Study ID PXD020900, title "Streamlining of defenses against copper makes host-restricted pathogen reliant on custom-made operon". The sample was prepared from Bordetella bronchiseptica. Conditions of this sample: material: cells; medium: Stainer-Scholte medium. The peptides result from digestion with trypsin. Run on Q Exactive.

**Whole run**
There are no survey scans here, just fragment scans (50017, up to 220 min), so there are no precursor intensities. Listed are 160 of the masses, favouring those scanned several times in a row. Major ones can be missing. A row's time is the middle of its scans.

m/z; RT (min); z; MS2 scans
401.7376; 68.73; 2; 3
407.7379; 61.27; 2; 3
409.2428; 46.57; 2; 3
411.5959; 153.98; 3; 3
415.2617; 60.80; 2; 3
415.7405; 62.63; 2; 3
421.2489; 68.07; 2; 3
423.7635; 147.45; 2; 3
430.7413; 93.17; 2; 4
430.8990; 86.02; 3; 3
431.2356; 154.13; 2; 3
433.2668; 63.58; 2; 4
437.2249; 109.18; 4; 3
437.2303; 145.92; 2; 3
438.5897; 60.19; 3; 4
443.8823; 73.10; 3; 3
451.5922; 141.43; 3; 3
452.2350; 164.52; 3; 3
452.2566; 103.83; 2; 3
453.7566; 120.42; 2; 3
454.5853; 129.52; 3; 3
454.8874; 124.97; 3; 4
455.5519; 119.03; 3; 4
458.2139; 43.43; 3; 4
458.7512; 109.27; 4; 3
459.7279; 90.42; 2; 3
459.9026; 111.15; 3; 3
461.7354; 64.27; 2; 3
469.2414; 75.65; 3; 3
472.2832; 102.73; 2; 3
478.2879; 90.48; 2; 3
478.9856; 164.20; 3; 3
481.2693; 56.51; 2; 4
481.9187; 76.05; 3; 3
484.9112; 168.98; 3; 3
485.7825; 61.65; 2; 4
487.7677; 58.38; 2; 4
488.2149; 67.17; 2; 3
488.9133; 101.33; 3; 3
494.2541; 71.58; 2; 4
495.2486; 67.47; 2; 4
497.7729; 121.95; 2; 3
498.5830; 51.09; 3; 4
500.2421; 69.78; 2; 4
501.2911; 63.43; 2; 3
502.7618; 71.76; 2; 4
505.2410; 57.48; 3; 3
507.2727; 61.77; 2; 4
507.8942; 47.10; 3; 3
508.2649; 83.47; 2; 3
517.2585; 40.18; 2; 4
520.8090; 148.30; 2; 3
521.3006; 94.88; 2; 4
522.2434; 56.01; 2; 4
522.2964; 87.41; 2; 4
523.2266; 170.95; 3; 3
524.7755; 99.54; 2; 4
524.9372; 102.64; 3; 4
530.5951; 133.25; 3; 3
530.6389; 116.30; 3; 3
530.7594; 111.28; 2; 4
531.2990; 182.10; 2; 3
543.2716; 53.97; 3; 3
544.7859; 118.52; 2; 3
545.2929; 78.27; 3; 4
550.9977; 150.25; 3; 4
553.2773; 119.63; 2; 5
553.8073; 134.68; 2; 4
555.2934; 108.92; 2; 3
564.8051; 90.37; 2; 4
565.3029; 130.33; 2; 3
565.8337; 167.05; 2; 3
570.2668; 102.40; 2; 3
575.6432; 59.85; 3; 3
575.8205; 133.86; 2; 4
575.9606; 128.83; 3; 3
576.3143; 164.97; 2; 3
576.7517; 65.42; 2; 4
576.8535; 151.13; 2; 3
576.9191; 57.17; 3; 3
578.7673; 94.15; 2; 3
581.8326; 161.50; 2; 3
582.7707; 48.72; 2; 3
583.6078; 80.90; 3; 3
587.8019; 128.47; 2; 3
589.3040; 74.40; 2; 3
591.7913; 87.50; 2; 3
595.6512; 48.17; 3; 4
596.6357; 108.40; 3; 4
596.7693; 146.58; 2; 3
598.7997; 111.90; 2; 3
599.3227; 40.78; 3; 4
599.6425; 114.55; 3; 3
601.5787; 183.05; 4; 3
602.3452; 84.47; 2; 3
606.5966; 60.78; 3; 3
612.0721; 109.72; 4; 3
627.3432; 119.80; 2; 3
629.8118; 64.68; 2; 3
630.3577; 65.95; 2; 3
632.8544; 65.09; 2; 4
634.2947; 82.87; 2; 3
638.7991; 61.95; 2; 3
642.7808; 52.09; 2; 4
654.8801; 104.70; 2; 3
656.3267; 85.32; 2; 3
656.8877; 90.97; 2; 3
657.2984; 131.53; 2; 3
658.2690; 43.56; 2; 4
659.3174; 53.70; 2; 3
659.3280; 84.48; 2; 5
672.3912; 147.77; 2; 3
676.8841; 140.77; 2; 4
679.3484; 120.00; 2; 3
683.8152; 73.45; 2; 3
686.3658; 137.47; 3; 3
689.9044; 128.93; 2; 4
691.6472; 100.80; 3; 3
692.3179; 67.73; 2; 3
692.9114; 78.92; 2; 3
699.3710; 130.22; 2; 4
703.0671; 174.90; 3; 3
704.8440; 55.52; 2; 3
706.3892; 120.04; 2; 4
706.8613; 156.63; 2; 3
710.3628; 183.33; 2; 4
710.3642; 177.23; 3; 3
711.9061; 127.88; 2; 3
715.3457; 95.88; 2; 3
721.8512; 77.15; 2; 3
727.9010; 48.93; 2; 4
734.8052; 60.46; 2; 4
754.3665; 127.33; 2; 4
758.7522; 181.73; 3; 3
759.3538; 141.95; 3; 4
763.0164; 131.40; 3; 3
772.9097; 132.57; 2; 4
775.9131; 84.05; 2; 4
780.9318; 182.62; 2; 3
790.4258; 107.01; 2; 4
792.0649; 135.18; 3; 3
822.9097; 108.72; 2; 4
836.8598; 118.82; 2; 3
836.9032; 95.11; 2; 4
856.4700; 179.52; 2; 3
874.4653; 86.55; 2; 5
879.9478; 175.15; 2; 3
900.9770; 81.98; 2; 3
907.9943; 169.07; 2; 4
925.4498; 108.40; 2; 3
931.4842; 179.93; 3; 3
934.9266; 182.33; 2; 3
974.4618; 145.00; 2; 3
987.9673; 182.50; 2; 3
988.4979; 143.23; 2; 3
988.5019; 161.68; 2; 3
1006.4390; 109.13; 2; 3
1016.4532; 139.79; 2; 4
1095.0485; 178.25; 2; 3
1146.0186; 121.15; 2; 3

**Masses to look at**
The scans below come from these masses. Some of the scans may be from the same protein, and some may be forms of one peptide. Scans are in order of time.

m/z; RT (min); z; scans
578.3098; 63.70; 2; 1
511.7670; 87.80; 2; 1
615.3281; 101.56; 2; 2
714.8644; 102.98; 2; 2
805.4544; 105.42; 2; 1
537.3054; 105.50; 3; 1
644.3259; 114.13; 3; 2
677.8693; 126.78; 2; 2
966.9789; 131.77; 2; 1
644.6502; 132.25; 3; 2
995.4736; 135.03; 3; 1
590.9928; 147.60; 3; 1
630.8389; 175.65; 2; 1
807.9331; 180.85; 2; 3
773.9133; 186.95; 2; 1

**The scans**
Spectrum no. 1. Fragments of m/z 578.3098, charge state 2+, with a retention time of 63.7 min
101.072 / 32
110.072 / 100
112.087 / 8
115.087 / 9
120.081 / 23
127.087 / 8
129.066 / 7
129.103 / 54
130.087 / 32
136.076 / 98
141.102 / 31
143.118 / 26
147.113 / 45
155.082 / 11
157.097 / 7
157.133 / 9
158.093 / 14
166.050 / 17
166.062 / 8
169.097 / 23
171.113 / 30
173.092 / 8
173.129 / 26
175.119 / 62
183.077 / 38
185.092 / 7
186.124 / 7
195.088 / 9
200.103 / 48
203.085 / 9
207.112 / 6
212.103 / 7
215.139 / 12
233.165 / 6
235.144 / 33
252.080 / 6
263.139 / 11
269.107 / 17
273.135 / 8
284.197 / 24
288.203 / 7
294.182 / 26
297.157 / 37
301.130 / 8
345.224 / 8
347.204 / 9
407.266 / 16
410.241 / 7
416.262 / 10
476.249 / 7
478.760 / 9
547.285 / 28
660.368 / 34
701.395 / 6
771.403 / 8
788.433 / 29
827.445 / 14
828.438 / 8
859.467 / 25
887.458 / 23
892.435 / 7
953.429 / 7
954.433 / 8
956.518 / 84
Peptide matches: {"AQPAQLAETAR": "very high, 99%"}
Interpreted peaks: y1 at 175.12, y3 at 347.20, y4 at 476.25, y5 at 547.29, y6 at 660.37, y7 at 788.43, y8 at 859.47, y9 at 956.52, y9²⁺ at 478.76, b2 at 200.10, b3 at 297.16, y1-NH3 at 158.09, y7-NH3 at 771.40, b2-NH3 at 183.08, int. PAQL at 410.24, imm(Q) at 101.07, imm(R-NH3) at 112.09

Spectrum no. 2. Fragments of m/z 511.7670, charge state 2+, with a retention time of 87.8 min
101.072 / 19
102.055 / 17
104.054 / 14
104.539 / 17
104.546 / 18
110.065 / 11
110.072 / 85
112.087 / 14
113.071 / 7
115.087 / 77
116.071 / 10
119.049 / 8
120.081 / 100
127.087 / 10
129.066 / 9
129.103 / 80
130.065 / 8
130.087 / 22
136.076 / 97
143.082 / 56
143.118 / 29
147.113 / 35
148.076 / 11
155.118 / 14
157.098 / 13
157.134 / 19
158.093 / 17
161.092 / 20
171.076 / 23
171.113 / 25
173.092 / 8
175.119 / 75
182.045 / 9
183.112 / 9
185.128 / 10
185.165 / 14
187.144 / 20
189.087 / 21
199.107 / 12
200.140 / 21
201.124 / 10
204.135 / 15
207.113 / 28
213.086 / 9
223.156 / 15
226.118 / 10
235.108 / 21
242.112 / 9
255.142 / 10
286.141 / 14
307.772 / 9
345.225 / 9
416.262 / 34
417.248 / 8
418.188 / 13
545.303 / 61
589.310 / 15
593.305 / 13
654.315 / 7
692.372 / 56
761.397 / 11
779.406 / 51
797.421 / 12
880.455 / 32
Peptide matches: {"AATSFEAGLR": "very high, 99%"}
Interpreted peaks: y1 at 175.12, y3 at 345.23, y4 at 416.26, y5 at 545.30, y6 at 692.37, y7 at 779.41, y8 at 880.46, b2 at 143.08, y1-NH3 at 158.09, y7-H2O at 761.40, b3-H2O at 226.12, a2 at 115.09, imm(E) at 102.06, imm(R-NH3) at 112.09, imm(F) at 120.08

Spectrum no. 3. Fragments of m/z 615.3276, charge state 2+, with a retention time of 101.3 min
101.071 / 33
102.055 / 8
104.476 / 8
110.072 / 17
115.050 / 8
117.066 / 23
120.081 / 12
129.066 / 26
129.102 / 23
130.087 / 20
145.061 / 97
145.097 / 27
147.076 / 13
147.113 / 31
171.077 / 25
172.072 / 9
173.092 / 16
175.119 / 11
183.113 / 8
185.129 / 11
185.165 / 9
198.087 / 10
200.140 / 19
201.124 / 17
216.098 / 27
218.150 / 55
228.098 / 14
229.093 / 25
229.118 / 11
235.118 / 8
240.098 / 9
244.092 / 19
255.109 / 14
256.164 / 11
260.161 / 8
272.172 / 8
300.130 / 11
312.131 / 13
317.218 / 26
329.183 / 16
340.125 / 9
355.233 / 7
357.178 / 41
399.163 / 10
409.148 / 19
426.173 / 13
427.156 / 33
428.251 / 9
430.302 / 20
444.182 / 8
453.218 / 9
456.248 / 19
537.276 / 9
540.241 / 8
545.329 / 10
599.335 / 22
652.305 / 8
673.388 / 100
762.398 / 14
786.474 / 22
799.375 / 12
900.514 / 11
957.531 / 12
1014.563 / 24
Peptide matches: {"SGAGGNIGADLVAK": "very high, 99%"}
Interpreted peaks: y1 at 147.11, y2 at 218.15, y3 at 317.22, y4 at 430.30, y5 at 545.33, y7 at 673.39, y8 at 786.47, y9 at 900.51, y10 at 957.53, y11 at 1014.56, b2 at 145.06, b3 at 216.10, b6 at 444.18, y1-H2O at 129.10, y1-NH3 at 130.09, y2-H2O at 200.14, y2-NH3 at 201.12, y6-NH3 at 599.34, b3-H2O at 198.09, b4-H2O at 255.11, b5-H2O at 312.13, b6-H2O at 426.17, b6-NH3 at 427.16, b7-NH3 at 540.24, a2 at 117.07, int. GA-CO at 101.07, int. GG at 115.05, int. GA at 129.07, int. GN at 172.07, int. GGN at 229.09, int. DL at 229.12, int. GAD at 244.09, int. AGGN at 300.13, int. IGAD at 357.18

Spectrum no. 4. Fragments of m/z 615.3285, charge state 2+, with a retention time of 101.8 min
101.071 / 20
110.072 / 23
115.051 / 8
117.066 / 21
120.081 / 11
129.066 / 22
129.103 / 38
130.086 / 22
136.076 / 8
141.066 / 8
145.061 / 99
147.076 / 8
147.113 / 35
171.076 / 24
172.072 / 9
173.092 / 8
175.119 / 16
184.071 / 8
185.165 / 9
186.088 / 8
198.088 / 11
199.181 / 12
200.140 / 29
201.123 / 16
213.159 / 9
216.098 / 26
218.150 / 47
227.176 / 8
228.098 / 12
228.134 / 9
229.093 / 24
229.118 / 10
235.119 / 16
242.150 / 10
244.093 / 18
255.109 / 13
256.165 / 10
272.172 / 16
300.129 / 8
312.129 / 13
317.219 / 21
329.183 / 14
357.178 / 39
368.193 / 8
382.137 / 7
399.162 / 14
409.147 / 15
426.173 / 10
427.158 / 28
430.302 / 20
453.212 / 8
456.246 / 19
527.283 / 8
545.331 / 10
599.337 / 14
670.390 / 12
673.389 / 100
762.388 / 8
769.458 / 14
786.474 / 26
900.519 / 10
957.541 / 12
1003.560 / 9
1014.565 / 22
The same precursor as scan 3. Recurring here: that scan's y3, y4, y5, y7, y8, y9, y10 and y11.
Peptide matches: {"SGAGGNIGADLVAK": "very high, 99%"}
Interpreted peaks: y1 at 147.11, y2 at 218.15, y3 at 317.22, y4 at 430.30, y5 at 545.33, y7 at 673.39, y8 at 786.47, y9 at 900.52, y10 at 957.54, y11 at 1014.57, b2 at 145.06, b3 at 216.10, y1-H2O at 129.10, y1-NH3 at 130.09, y2-H2O at 200.14, y2-NH3 at 201.12, y6-NH3 at 599.34, b3-H2O at 198.09, b4-H2O at 255.11, b5-H2O at 312.13, b6-H2O at 426.17, b6-NH3 at 427.16, a2 at 117.07, int. GA-CO at 101.07, int. GG at 115.05, int. GA at 129.07, int. GN at 172.07, int. LV-CO at 185.17, int. GAG at 186.09, int. LV at 213.16, int. NI at 228.13, int. GGN at 229.09, int. DL at 229.12, int. IGA at 242.15, int. GAD at 244.09, int. AGGN at 300.13, int. IGAD at 357.18

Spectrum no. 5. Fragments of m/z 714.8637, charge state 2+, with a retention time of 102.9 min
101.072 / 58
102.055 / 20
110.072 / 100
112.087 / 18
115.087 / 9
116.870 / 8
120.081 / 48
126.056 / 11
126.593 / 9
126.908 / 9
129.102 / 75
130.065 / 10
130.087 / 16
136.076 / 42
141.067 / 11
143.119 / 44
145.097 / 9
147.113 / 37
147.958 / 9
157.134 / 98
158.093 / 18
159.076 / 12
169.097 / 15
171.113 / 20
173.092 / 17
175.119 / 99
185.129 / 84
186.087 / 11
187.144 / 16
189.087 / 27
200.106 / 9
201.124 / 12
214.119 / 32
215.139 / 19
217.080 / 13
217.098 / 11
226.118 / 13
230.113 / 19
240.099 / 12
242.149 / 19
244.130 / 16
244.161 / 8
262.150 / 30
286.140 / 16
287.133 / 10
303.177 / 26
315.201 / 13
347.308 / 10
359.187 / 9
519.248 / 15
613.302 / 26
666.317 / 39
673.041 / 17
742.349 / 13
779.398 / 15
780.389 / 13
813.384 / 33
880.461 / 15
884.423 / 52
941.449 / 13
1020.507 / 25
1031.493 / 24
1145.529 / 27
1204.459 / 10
Peptide matches: {"AIVNFAAESHVDR": "very high, 99%"}
Interpreted peaks: y1 at 175.12, y5 at 613.30, y6 at 742.35, y7 at 813.38, y8 at 884.42, y9 at 1031.49, y10 at 1145.53, b2 at 185.13, y1-NH3 at 158.09, a2 at 157.13, imm(E) at 102.06, imm(H) at 110.07, imm(R-NH3) at 112.09, imm(F) at 120.08

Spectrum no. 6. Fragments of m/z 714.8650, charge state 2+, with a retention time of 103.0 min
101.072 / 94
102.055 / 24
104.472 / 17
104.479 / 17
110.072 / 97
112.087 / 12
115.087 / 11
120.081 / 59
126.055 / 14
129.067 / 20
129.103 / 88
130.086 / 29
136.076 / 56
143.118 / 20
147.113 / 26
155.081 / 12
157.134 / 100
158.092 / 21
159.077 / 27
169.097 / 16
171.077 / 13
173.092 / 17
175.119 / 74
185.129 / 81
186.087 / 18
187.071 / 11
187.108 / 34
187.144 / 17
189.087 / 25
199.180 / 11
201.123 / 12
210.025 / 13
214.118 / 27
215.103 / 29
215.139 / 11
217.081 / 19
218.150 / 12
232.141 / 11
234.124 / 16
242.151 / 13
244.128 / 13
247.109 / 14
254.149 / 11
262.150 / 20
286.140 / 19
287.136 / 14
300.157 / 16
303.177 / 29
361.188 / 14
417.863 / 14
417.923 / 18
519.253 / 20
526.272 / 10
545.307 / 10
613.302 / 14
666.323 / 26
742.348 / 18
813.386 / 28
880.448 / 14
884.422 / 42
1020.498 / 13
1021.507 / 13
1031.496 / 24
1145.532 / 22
The same precursor as scan 5 and at about the same time. The peaks in common include that scan's b2, y1, y5, y6, y7, y8, y9 and y10.
Peptide matches: {"AIVNFAAESHVDR": "very high, 99%"}
Interpreted peaks: y1 at 175.12, y4 at 526.27, y5 at 613.30, y6 at 742.35, y7 at 813.39, y8 at 884.42, y9 at 1031.50, y10 at 1145.53, b2 at 185.13, b5 at 545.31, y1-NH3 at 158.09, a2 at 157.13, int. VNF at 361.19, imm(E) at 102.06, imm(H) at 110.07, imm(R-NH3) at 112.09, imm(F) at 120.08
Likely interfering peptide: SEQGM(ox)TLFTDAGR (2+, m/z 714.82): b2 at 217.08, y2 at 232.14, y3 at 303.18, y5 at 519.25, y6 at 666.32, y8 at 880.45

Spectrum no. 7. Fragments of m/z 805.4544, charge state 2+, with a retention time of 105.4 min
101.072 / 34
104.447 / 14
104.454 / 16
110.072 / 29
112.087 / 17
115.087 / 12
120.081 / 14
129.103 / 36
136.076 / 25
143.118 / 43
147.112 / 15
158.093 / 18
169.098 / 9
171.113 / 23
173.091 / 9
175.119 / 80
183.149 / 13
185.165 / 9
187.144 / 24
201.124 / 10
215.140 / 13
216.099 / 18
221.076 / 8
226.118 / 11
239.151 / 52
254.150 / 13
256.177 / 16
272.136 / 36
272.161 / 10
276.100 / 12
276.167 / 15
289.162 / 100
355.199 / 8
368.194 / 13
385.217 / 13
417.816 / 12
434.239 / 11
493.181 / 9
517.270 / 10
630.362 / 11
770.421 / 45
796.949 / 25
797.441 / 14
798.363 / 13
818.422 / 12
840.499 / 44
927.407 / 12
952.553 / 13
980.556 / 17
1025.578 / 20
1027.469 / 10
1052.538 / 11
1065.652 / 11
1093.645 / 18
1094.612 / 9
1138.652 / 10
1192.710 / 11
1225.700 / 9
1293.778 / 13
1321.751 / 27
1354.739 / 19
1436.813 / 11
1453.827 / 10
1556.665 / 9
Peptide matches: {"VRESLGQPIIVENR": "very high, 99%"}
Interpreted peaks: y1 at 175.12, y2 at 289.16, y4 at 517.27, y5 at 630.36, y7 at 840.50, y9 at 1025.58, y10 at 1138.65, y11 at 1225.70, y12 at 1354.74, b2 at 256.18, b3 at 385.22, b7 at 770.42, b8²⁺ at 434.24, b9 at 980.56, b10 at 1093.65, b11 at 1192.71, b12 at 1321.75, y1-NH3 at 158.09, y2-NH3 at 272.14, b2-NH3 at 239.15, b3-NH3 at 368.19, a10 at 1065.65, p-NH3²⁺ at 796.95, int. LG-CO at 143.12, int. LG at 171.11, int. SL at 201.12, int. QP at 226.12, imm(Q) at 101.07, imm(R-NH3) at 112.09

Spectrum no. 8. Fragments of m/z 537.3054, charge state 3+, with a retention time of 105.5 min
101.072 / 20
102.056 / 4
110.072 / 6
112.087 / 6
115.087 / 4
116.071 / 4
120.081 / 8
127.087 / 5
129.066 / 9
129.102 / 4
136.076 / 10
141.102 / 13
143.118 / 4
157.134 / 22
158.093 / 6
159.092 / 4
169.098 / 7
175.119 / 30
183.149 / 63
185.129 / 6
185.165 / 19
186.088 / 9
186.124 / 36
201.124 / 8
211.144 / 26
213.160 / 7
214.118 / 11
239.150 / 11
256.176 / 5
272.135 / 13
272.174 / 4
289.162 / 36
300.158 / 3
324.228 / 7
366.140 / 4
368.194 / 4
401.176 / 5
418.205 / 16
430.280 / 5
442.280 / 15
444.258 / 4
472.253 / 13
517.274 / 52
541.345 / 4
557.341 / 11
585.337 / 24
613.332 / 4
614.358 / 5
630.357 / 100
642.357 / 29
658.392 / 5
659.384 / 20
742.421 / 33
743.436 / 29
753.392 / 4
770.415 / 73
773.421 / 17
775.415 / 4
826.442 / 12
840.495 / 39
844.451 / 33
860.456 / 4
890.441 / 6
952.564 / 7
The same neutral mass as scan 7, in a different charge state and at about the same time. The peaks in common include that scan's b2, b7, y1, y2, y4, y5 and y7.
Peptide matches: {"VRESLGQPIIVENR": "very high, 99%"}
Interpreted peaks: y1 at 175.12, y2 at 289.16, y3 at 418.21, y4 at 517.27, y5 at 630.36, y6 at 743.44, y7 at 840.50, b2 at 256.18, b4 at 472.25, b5 at 585.34, b6 at 642.36, b7 at 770.42, y1-NH3 at 158.09, y2-NH3 at 272.14, y3-NH3 at 401.18, y5-NH3 at 613.33, b2-NH3 at 239.15, b2-NH3²⁺ at 120.08, b3-NH3 at 368.19, b7-NH3 at 753.39, a4 at 444.26, a5 at 557.34, a7 at 742.42, int. PI-CO at 183.15, int. IV-CO at 185.17, int. GQ at 186.09, int. SL at 201.12, int. PI at 211.14, int. IV at 213.16, int. PII at 324.23, imm(Q) at 101.07, imm(E) at 102.06, imm(R-NH3) at 112.09

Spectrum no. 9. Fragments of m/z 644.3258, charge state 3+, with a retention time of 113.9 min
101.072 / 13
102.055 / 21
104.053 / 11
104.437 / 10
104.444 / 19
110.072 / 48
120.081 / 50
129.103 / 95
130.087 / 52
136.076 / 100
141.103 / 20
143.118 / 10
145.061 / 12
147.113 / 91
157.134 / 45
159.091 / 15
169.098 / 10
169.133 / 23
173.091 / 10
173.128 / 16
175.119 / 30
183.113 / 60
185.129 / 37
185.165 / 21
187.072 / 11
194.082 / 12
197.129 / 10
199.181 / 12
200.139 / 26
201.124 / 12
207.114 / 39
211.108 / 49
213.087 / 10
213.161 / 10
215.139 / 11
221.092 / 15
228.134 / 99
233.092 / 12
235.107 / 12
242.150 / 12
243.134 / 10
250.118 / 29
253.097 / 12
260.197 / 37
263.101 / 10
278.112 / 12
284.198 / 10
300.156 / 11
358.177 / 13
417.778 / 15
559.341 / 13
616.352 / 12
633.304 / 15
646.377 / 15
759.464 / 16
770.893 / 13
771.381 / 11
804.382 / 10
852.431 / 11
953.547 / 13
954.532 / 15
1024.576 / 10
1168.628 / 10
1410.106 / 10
Peptide matches: {"LNYGSGGNGSAGHLSGELLK": "very high, 99%"}
Interpreted peaks: y1 at 147.11, y2 at 260.20, y5 at 559.34, y6 at 646.38, y7 at 759.46, y9 at 953.55, y10 at 1024.58, y12 at 1168.63, y17²⁺ at 770.89, y18²⁺ at 852.43, b2 at 228.13, y1-H2O at 129.10, y1-NH3 at 130.09, b2-NH3 at 211.11, a2 at 200.14, int. GS at 145.06, int. LS-CO at 173.13, int. LS-H2O at 183.11, int. GE at 187.07, int. LS at 201.12, int. EL-CO at 215.14, int. YG at 221.09, int. EL at 243.13, int. NY-CO at 250.12, int. NY at 278.11, int. GEL at 300.16, imm(E) at 102.06, imm(H) at 110.07, imm(Y) at 136.08

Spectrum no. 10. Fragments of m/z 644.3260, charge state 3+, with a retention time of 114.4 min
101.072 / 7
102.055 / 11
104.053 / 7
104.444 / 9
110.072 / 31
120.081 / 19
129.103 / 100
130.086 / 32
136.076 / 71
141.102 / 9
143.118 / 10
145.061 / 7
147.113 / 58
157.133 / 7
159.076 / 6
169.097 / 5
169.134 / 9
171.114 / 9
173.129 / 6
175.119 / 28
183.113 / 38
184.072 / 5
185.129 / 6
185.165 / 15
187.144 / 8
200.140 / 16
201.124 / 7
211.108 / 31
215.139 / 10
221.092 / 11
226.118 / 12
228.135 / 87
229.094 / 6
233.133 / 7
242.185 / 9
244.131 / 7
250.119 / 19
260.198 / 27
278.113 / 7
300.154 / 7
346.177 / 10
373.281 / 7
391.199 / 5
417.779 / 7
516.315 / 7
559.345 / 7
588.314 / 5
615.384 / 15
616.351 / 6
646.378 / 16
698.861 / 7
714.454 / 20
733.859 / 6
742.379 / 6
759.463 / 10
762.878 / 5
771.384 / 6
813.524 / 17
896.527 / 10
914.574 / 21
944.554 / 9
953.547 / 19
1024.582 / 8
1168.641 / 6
Same precursor as scan 9. The peaks in common include scan 9's y1, y2, y5, y6, y7, y9, y10 and y12.
Peptide matches: {"LNYGSGGNGSAGHLSGELLK": "very high, 99%"}
Interpreted peaks: y1 at 147.11, y2 at 260.20, y3 at 373.28, y3²⁺ at 187.14, y5 at 559.35, y6 at 646.38, y7 at 759.46, y8 at 896.53, y9 at 953.55, y10 at 1024.58, y12 at 1168.64, y15²⁺ at 698.86, y16²⁺ at 742.38, b2 at 228.14, b3 at 391.20, y1-H2O at 129.10, y1-NH3 at 130.09, y2-H2O at 242.19, y16-NH3²⁺ at 733.86, b2-NH3 at 211.11, a2 at 200.14, int. GS at 145.06, int. SA at 159.08, int. LS-CO at 173.13, int. LS-H2O at 183.11, int. LS at 201.12, int. YG at 221.09, int. GGN at 229.09, int. NY-CO at 250.12, int. NY at 278.11, int. GEL at 300.15, imm(E) at 102.06, imm(H) at 110.07, imm(Y) at 136.08

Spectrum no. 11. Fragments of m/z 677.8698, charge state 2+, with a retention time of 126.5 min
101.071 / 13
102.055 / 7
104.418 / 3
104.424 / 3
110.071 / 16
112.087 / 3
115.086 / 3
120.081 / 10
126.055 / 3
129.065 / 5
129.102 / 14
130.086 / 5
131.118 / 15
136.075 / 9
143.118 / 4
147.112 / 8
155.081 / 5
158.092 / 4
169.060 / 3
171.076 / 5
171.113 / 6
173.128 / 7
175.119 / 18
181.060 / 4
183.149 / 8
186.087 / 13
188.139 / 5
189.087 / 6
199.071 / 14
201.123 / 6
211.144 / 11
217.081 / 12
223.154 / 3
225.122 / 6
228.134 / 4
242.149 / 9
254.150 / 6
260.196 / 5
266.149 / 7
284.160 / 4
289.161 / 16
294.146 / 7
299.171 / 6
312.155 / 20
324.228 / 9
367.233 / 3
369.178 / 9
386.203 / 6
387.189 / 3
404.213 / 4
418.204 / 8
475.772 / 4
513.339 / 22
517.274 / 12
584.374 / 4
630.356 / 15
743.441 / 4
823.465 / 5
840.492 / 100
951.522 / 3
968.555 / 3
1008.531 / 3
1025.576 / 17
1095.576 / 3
Against scan 7, the neutral mass is about 255.17 Da lighter. Shared peaks include scan 7's y1, y2, y4, y5, y7 and y9.
Peptide matches: {"ESLGQPIIVENR": "very high, 99%"}
Interpreted peaks: y1 at 175.12, y2 at 289.16, y3 at 418.20, y4 at 517.27, y5 at 630.36, y6 at 743.44, y7 at 840.49, y8 at 968.56, y9 at 1025.58, b2 at 217.08, b4 at 387.19, y1-NH3 at 158.09, y7-NH3 at 823.47, y8-NH3 at 951.52, y8-H2O²⁺ at 475.77, b2-H2O at 199.07, b3-H2O at 312.16, b4-H2O at 369.18, a1 at 102.06, a2 at 189.09, int. LG-CO at 143.12, int. LG at 171.11, int. SL-CO at 173.13, int. PI-CO at 183.15, int. GQ at 186.09, int. SL at 201.12, int. PI at 211.14, int. LGQ at 299.17, int. PII at 324.23, int. SLGQ at 386.20, imm(Q) at 101.07, imm(R-NH3) at 112.09

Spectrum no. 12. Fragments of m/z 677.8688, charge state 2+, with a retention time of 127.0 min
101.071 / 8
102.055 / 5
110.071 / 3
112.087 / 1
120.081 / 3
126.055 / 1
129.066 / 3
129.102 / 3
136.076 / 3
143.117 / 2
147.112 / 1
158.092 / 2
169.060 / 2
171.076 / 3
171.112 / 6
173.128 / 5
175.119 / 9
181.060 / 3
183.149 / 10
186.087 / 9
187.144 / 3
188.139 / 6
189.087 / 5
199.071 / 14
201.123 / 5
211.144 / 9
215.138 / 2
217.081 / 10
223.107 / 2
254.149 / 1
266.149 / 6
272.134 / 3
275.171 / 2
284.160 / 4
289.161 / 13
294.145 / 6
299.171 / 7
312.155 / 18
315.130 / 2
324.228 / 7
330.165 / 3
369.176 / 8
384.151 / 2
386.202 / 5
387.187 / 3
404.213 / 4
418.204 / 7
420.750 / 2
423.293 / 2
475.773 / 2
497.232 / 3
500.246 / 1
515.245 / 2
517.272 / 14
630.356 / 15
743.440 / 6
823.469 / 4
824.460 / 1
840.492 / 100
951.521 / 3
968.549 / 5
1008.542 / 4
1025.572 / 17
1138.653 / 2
Same precursor as scan 11. The peaks in common include that scan's y2, y3, y4, y5, y6, y7, y8 and y9.
Peptide matches: {"ESLGQPIIVENR": "very high, 99%"}
Interpreted peaks: y1 at 175.12, y2 at 289.16, y3 at 418.20, y4 at 517.27, y5 at 630.36, y6 at 743.44, y7 at 840.49, y7²⁺ at 420.75, y8 at 968.55, y9 at 1025.57, y10 at 1138.65, b2 at 217.08, b3 at 330.17, b4 at 387.19, b5 at 515.25, y1-NH3 at 158.09, y2-NH3 at 272.13, y4-NH3 at 500.25, y7-NH3 at 823.47, y8-NH3 at 951.52, y8-H2O²⁺ at 475.77, y9-NH3 at 1008.54, b2-H2O at 199.07, b3-H2O at 312.16, b4-H2O at 369.18, b5-H2O at 497.23, a1 at 102.06, a2 at 189.09, int. LG-CO at 143.12, int. LG at 171.11, int. SL-CO at 173.13, int. PI-CO at 183.15, int. GQ at 186.09, int. SL at 201.12, int. PI at 211.14, int. LGQ at 299.17, int. PII at 324.23, int. SLGQ at 386.20, int. PIIV at 423.29, imm(Q) at 101.07, imm(R-NH3) at 112.09

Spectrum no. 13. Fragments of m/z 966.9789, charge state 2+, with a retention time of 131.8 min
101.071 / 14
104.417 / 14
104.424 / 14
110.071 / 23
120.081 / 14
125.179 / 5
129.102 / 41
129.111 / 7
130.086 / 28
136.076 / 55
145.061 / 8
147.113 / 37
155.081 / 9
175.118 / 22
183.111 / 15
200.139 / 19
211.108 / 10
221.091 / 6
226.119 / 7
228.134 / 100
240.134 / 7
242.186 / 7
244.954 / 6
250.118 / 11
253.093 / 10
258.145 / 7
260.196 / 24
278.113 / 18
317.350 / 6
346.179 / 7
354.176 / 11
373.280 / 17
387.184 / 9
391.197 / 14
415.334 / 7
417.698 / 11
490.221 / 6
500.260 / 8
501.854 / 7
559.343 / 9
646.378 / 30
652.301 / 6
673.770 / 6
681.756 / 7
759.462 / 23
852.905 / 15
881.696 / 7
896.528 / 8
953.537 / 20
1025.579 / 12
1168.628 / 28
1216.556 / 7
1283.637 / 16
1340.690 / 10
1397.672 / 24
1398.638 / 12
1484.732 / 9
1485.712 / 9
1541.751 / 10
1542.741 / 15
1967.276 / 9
Peptide matches: {"LNYGSGGN(deam)GSAGHLSGELLK as its M+1 isotope": "high, 90%"}
Interpreted peaks: y1 at 147.11, y2 at 260.20, y3 at 373.28, y5 at 559.34, y6 at 646.38, y7 at 759.46, y8 at 896.53, y9 at 953.54, y12 at 1168.63, y14 at 1340.69, y16 at 1484.73, y17 at 1541.75, y18²⁺ at 852.91, b2 at 228.13, b3 at 391.20, y1-H2O at 129.10, y1-NH3 at 130.09, y2-H2O at 242.19, b2-NH3 at 211.11, a2 at 200.14, int. GS at 145.06, int. YG at 221.09, int. LSG-H2O at 240.13, int. NY-CO at 250.12, int. LSG at 258.15, int. NY at 278.11, int. LSGE at 387.18, imm(H) at 110.07, imm(Y) at 136.08, y17+i at 1542.74

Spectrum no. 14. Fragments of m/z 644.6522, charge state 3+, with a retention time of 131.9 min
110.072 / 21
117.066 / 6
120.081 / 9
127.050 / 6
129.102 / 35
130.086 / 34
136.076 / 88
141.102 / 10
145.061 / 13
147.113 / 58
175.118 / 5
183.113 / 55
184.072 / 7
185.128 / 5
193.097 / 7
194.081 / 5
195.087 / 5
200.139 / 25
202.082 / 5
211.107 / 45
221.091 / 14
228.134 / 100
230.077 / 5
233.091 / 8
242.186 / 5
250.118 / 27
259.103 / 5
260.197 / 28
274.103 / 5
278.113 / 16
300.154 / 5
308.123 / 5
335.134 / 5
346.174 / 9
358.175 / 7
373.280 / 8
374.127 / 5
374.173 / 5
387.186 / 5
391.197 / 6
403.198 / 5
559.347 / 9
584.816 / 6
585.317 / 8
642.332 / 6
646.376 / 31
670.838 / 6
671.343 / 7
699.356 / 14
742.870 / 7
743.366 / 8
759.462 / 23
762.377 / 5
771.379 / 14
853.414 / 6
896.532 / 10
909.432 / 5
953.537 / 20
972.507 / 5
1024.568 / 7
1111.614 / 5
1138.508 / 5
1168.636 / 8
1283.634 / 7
Against scan 10, this peptide measures about 0.98 Da heavier. Shared peaks include scan 10's y3, y5, y6, y7, y8, y9, y10 and y12. Shifted by that mass, divided by the ion's charge: that scan's y15²⁺ to 699.36, y16²⁺ to 742.87.
Peptide matches: {"LNYGSGGN(deam)GSAGHLSGELLK": "very high, 98%"}
Interpreted peaks: y1 at 147.11, y2 at 260.20, y3 at 373.28, y5 at 559.35, y6 at 646.38, y7 at 759.46, y8 at 896.53, y9 at 953.54, y10 at 1024.57, y11 at 1111.61, y12 at 1168.64, y12²⁺ at 584.82, y13²⁺ at 642.33, y14²⁺ at 670.84, y15²⁺ at 699.36, y16²⁺ at 742.87, y17²⁺ at 771.38, b2 at 228.13, b3 at 391.20, y1-H2O at 129.10, y1-NH3 at 130.09, y2-H2O at 242.19, y17-H2O²⁺ at 762.38, b2-NH3 at 211.11, b3-NH3 at 374.17, a2 at 200.14, int. GS-CO at 117.07, int. GS-H2O at 127.05, int. GS at 145.06, int. GSG-H2O at 184.07, int. YG-CO at 193.10, int. GH at 195.09, int. GSG at 202.08, int. YG at 221.09, int. GGN(deam) at 230.08, int. NY-CO at 250.12, int. GSGG at 259.10, int. SGE at 274.10, int. NY at 278.11, int. GEL at 300.15, int. YGS at 308.12, int. NYG at 335.13, int. LSGE at 387.19, imm(H) at 110.07, imm(Y) at 136.08, y12²⁺+i at 585.32, y14²⁺+i at 671.34, y16²⁺+i at 743.37

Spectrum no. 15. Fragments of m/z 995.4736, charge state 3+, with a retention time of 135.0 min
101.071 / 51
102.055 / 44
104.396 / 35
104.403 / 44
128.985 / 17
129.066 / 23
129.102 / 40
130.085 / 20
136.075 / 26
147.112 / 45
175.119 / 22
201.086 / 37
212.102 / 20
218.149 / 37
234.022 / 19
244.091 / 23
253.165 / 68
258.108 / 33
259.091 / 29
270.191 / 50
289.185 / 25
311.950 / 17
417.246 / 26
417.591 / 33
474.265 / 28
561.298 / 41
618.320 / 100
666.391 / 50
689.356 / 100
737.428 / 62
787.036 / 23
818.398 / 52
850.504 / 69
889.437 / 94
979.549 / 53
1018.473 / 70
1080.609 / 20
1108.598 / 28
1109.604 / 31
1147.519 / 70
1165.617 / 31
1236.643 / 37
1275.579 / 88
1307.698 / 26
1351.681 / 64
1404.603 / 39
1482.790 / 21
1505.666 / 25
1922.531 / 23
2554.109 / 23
Peptide matches: {"IRPEAVALEEGADQTEGAEEAEAGSGGAAAK": "very high, 99%"}
Interpreted peaks: y1 at 147.11, y2 at 218.15, y3 at 289.19, y5 at 417.25, y6 at 474.27, y7 at 561.30, y8 at 618.32, y9 at 689.36, y10 at 818.40, y11 at 889.44, y12 at 1018.47, y13 at 1147.52, y15 at 1275.58, y17 at 1505.67, b2 at 270.19, b6 at 666.39, b7 at 737.43, b8 at 850.50, b9 at 979.55, b10 at 1108.60, b11 at 1165.62, b12 at 1236.64, b13 at 1351.68, y1-H2O at 129.10, y1-NH3 at 130.09, b2-NH3 at 253.17, b3-H2O²⁺ at 175.12, int. GA at 129.07, int. EA at 201.09, int. DQ at 244.09, int. EGA at 258.11, int. EE at 259.09, imm(Q) at 101.07, imm(E) at 102.06, b10+i at 1109.60

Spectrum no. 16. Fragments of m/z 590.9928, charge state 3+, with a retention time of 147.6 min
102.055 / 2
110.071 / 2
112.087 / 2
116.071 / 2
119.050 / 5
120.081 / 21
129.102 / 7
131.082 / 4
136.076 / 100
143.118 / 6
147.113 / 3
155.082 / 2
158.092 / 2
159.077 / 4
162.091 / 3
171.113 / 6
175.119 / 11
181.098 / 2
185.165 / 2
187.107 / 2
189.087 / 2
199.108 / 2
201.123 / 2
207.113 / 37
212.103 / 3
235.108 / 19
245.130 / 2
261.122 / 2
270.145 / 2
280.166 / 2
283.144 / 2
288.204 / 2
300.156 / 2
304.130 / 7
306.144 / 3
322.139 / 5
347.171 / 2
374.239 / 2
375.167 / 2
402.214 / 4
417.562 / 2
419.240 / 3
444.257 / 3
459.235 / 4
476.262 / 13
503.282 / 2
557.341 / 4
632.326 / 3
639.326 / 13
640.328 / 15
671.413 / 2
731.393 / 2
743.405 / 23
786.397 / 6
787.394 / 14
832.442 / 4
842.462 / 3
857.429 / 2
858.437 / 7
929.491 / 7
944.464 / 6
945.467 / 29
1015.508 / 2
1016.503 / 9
Peptide matches: {"RSSLLADVPTVEEAGVK": "high, 90%"}
Interpreted peaks: y1 at 147.11, y4 at 374.24, y5 at 503.28, y6 at 632.33, y7 at 731.39, y8 at 832.44, y9 at 929.49, b4 at 444.26, b5 at 557.34, b7 at 743.41, y1-H2O at 129.10, imm(E) at 102.06, imm(R-NH3) at 112.09
Likely interfering peptide: YASAFYGPFR (2+, m/z 589.79): y1 at 175.12, b2 at 235.11, b3 at 322.14, y3 at 419.24, y4 at 476.26, y5 at 639.33, y6 at 786.40, y7 at 857.43, y8 at 944.46

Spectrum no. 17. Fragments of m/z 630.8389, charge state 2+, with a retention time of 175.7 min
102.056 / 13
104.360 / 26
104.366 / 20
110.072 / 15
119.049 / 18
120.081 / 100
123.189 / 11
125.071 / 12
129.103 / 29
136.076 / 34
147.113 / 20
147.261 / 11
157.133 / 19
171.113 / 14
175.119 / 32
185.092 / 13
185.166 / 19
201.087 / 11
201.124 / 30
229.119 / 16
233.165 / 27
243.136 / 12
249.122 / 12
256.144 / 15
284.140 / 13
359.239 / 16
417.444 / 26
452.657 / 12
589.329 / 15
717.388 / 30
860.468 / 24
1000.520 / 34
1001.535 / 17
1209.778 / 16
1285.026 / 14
Peptide matches: {"FLPWQTEIAR": "high, 85%", "another sequence or form": "very low, 15%"}
Interpreted peaks: y1 at 175.12, y3 at 359.24, y5 at 589.33, y6 at 717.39, y8 at 1000.52, a2 at 233.17, imm(E) at 102.06, imm(F) at 120.08

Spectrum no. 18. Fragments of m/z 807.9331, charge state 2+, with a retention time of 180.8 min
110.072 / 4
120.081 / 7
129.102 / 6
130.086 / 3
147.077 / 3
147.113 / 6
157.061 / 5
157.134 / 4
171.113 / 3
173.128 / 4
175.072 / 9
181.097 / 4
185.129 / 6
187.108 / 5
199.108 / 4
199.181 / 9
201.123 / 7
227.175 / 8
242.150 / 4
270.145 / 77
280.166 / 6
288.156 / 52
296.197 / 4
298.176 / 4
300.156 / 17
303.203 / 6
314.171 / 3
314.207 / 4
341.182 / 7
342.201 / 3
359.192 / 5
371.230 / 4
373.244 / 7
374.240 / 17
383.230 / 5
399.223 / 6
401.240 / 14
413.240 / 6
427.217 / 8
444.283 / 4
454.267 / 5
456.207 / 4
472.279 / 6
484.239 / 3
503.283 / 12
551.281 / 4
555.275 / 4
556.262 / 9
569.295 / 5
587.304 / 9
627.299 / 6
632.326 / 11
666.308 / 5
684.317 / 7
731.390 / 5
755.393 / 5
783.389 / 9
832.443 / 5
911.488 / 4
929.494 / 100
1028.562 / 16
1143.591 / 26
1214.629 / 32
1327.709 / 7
Compared with scan 16, the neutral mass is about 156.10 Da lighter. Shared peaks include scan 16's y1, y4, y5, y6, y7, y8 and y9. Moved by the same mass: scan 16's b4 to 288.16 (b3 here), b5 to 401.24 (b4 here), b7 to 587.30 (b6 here).
Peptide matches: {"SSLLADVPTVEEAGVK": "very high, 99%"}
Interpreted peaks: y1 at 147.11, y3 at 303.20, y4 at 374.24, y5 at 503.28, y6 at 632.33, y7 at 731.39, y8 at 832.44, y9 at 929.49, y10 at 1028.56, y11 at 1143.59, y12 at 1214.63, y13 at 1327.71, b2 at 175.07, b3 at 288.16, b4 at 401.24, b5 at 472.28, b6 at 587.30, y1-H2O at 129.10, y1-NH3 at 130.09, y9-H2O at 911.49, b2-H2O at 157.06, b3-H2O at 270.15, b4-H2O at 383.23, b5-H2O at 454.27, b6-H2O at 569.30, a2 at 147.08, a4 at 373.24, a5 at 444.28, int. LA-CO at 157.13, int. PT-CO at 171.11, int. SL-CO at 173.13, int. PT-H2O at 181.10, int. LA at 185.13, int. PT at 199.11, int. LL-CO at 199.18, int. SL at 201.12, int. LL at 227.18, int. VPT-H2O at 280.17, int. SLL-H2O at 296.20, int. VPT at 298.18, int. LAD at 300.16, int. SLL at 314.21, int. LADV at 399.22, int. LLAD at 413.24, int. PTVE at 427.22, int. PTVEE at 556.26, int. PTVEEA at 627.30

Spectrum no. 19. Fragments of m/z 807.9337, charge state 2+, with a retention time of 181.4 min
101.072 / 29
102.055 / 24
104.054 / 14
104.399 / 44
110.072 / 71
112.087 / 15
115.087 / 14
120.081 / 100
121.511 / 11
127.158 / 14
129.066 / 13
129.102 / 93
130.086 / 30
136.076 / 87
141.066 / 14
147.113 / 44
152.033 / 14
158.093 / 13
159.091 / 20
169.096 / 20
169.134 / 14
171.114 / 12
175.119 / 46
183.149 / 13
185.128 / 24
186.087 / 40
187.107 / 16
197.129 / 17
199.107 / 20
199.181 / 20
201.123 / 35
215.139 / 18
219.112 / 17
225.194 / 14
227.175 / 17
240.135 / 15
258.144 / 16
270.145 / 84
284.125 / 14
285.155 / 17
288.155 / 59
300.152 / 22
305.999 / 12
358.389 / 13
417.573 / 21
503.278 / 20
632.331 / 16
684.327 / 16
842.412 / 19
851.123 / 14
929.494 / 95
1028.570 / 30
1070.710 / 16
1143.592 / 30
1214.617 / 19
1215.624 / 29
Same precursor as scan 18. Shared peaks include that scan's b3, y1, y5, y6, y9, y10, y11 and y12.
Peptide matches: {"SSLLADVPTVEEAGVK": "very high, 99%"}
Interpreted peaks: y1 at 147.11, y5 at 503.28, y6 at 632.33, y9 at 929.49, y10 at 1028.57, y11 at 1143.59, y12 at 1214.62, b3 at 288.16, y1-H2O at 129.10, y1-NH3 at 130.09, b3-H2O at 270.15, imm(E) at 102.06

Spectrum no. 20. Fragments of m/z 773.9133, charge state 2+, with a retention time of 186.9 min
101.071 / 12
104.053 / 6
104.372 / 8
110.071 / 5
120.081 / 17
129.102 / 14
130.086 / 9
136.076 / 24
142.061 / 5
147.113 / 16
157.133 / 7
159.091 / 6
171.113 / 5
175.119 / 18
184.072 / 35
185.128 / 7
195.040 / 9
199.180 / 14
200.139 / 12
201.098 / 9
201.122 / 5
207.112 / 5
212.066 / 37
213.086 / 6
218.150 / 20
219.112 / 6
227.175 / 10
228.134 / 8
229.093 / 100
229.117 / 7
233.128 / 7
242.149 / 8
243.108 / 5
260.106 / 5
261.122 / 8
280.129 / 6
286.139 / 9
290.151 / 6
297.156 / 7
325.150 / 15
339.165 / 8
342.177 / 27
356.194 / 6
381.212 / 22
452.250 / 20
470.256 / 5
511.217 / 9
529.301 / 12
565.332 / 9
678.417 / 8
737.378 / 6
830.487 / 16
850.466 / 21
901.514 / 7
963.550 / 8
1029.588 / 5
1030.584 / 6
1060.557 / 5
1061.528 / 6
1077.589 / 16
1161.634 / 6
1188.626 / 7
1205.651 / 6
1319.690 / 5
Peptide matches: {"NNIQNLGDLLAYAK": "very high, 99%"}
Interpreted peaks: y1 at 147.11, y2 at 218.15, y3 at 381.21, y4 at 452.25, y5 at 565.33, y6 at 678.42, y8 at 850.47, y9 at 963.55, y10 at 1077.59, y11 at 1205.65, b2 at 229.09, b3 at 342.18, y1-H2O at 129.10, y1-NH3 at 130.09, y2-H2O at 200.14, y2-NH3 at 201.12, y10-NH3 at 1060.56, y11-NH3 at 1188.63, b2-NH3 at 212.07, b3-NH3 at 325.15, a2 at 201.10, int. LA-CO at 157.13, int. LG at 171.11, int. LA at 185.13, int. LL-CO at 199.18, int. LL at 227.18, int. NI at 228.13, int. DL at 229.12, int. IQ at 242.15, int. QN at 243.11, int. LGD at 286.14, int. NIQ at 356.19, imm(Q) at 101.07, imm(Y) at 136.08

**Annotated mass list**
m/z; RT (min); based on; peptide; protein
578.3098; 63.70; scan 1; AQPAQLAETAR; holB
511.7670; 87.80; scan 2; AATSFEAGLR; rfbB
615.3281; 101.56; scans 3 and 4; SGAGGNIGADLVAK; Tripartite tricarboxylate transporter family receptor (A0ABR4RJ62)
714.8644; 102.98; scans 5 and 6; AIVNFAAESHVDR; rfbB
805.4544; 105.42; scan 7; VRESLGQPIIVENR; Tripartite tricarboxylate transporter family receptor (A0ABR4RJ62)
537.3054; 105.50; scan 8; VRESLGQPIIVENR; Tripartite tricarboxylate transporter family receptor (A0ABR4RJ62)
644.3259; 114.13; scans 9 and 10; LNYGSGGNGSAGHLSGELLK; Tripartite tricarboxylate transporter family receptor (A0ABR4RJ62)
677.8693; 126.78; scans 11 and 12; ESLGQPIIVENR; Tripartite tricarboxylate transporter family receptor (A0ABR4RJ62)
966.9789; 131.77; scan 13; LNYGSGGN(deam)GSAGHLSGELLK as its M+1 isotope; Tripartite tricarboxylate transporter family receptor (A0ABR4RJ62)
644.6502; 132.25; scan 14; LNYGSGGN(deam)GSAGHLSGELLK; Tripartite tricarboxylate transporter family receptor (A0ABR4RJ62)
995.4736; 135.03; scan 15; IRPEAVALEEGADQTEGAEEAEAGSGGAAAK; holB
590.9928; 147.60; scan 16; RSSLLADVPTVEEAGVK; Tripartite tricarboxylate transporter family receptor (A0ABR4RJ62)
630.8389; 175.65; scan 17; FLPWQTEIAR; holB
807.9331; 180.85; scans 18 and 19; SSLLADVPTVEEAGVK; Tripartite tricarboxylate transporter family receptor (A0ABR4RJ62)
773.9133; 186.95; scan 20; NNIQNLGDLLAYAK; Tripartite tricarboxylate transporter family receptor (A0ABR4RJ62)

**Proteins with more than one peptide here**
- Scans 1, 15 and 17: 3 peptides of DNA polymerase III, delta' subunit (holB, A0A0H3LMP2). These scans cover residues 6-15, 80-110 and 309-319 of its 350 residues.
- Scans 2, 5 and 6: 2 peptides of dTDP-glucose 4,6-dehydratase (rfbB, A0ABR4RF82). These scans cover residues 76-88 and 313-322 of its 353 residues.
- Scans 3, 4, 7, 8, 9, 10, 11, 12, 13, 14, 16, 18, 19 and 20: 7 peptides of Tripartite tricarboxylate transporter family receptor (L490_4267, A0ABR4RJ62). These scans cover residues 67-94, 151-164, 170-189 and 245-261 of its 340 residues.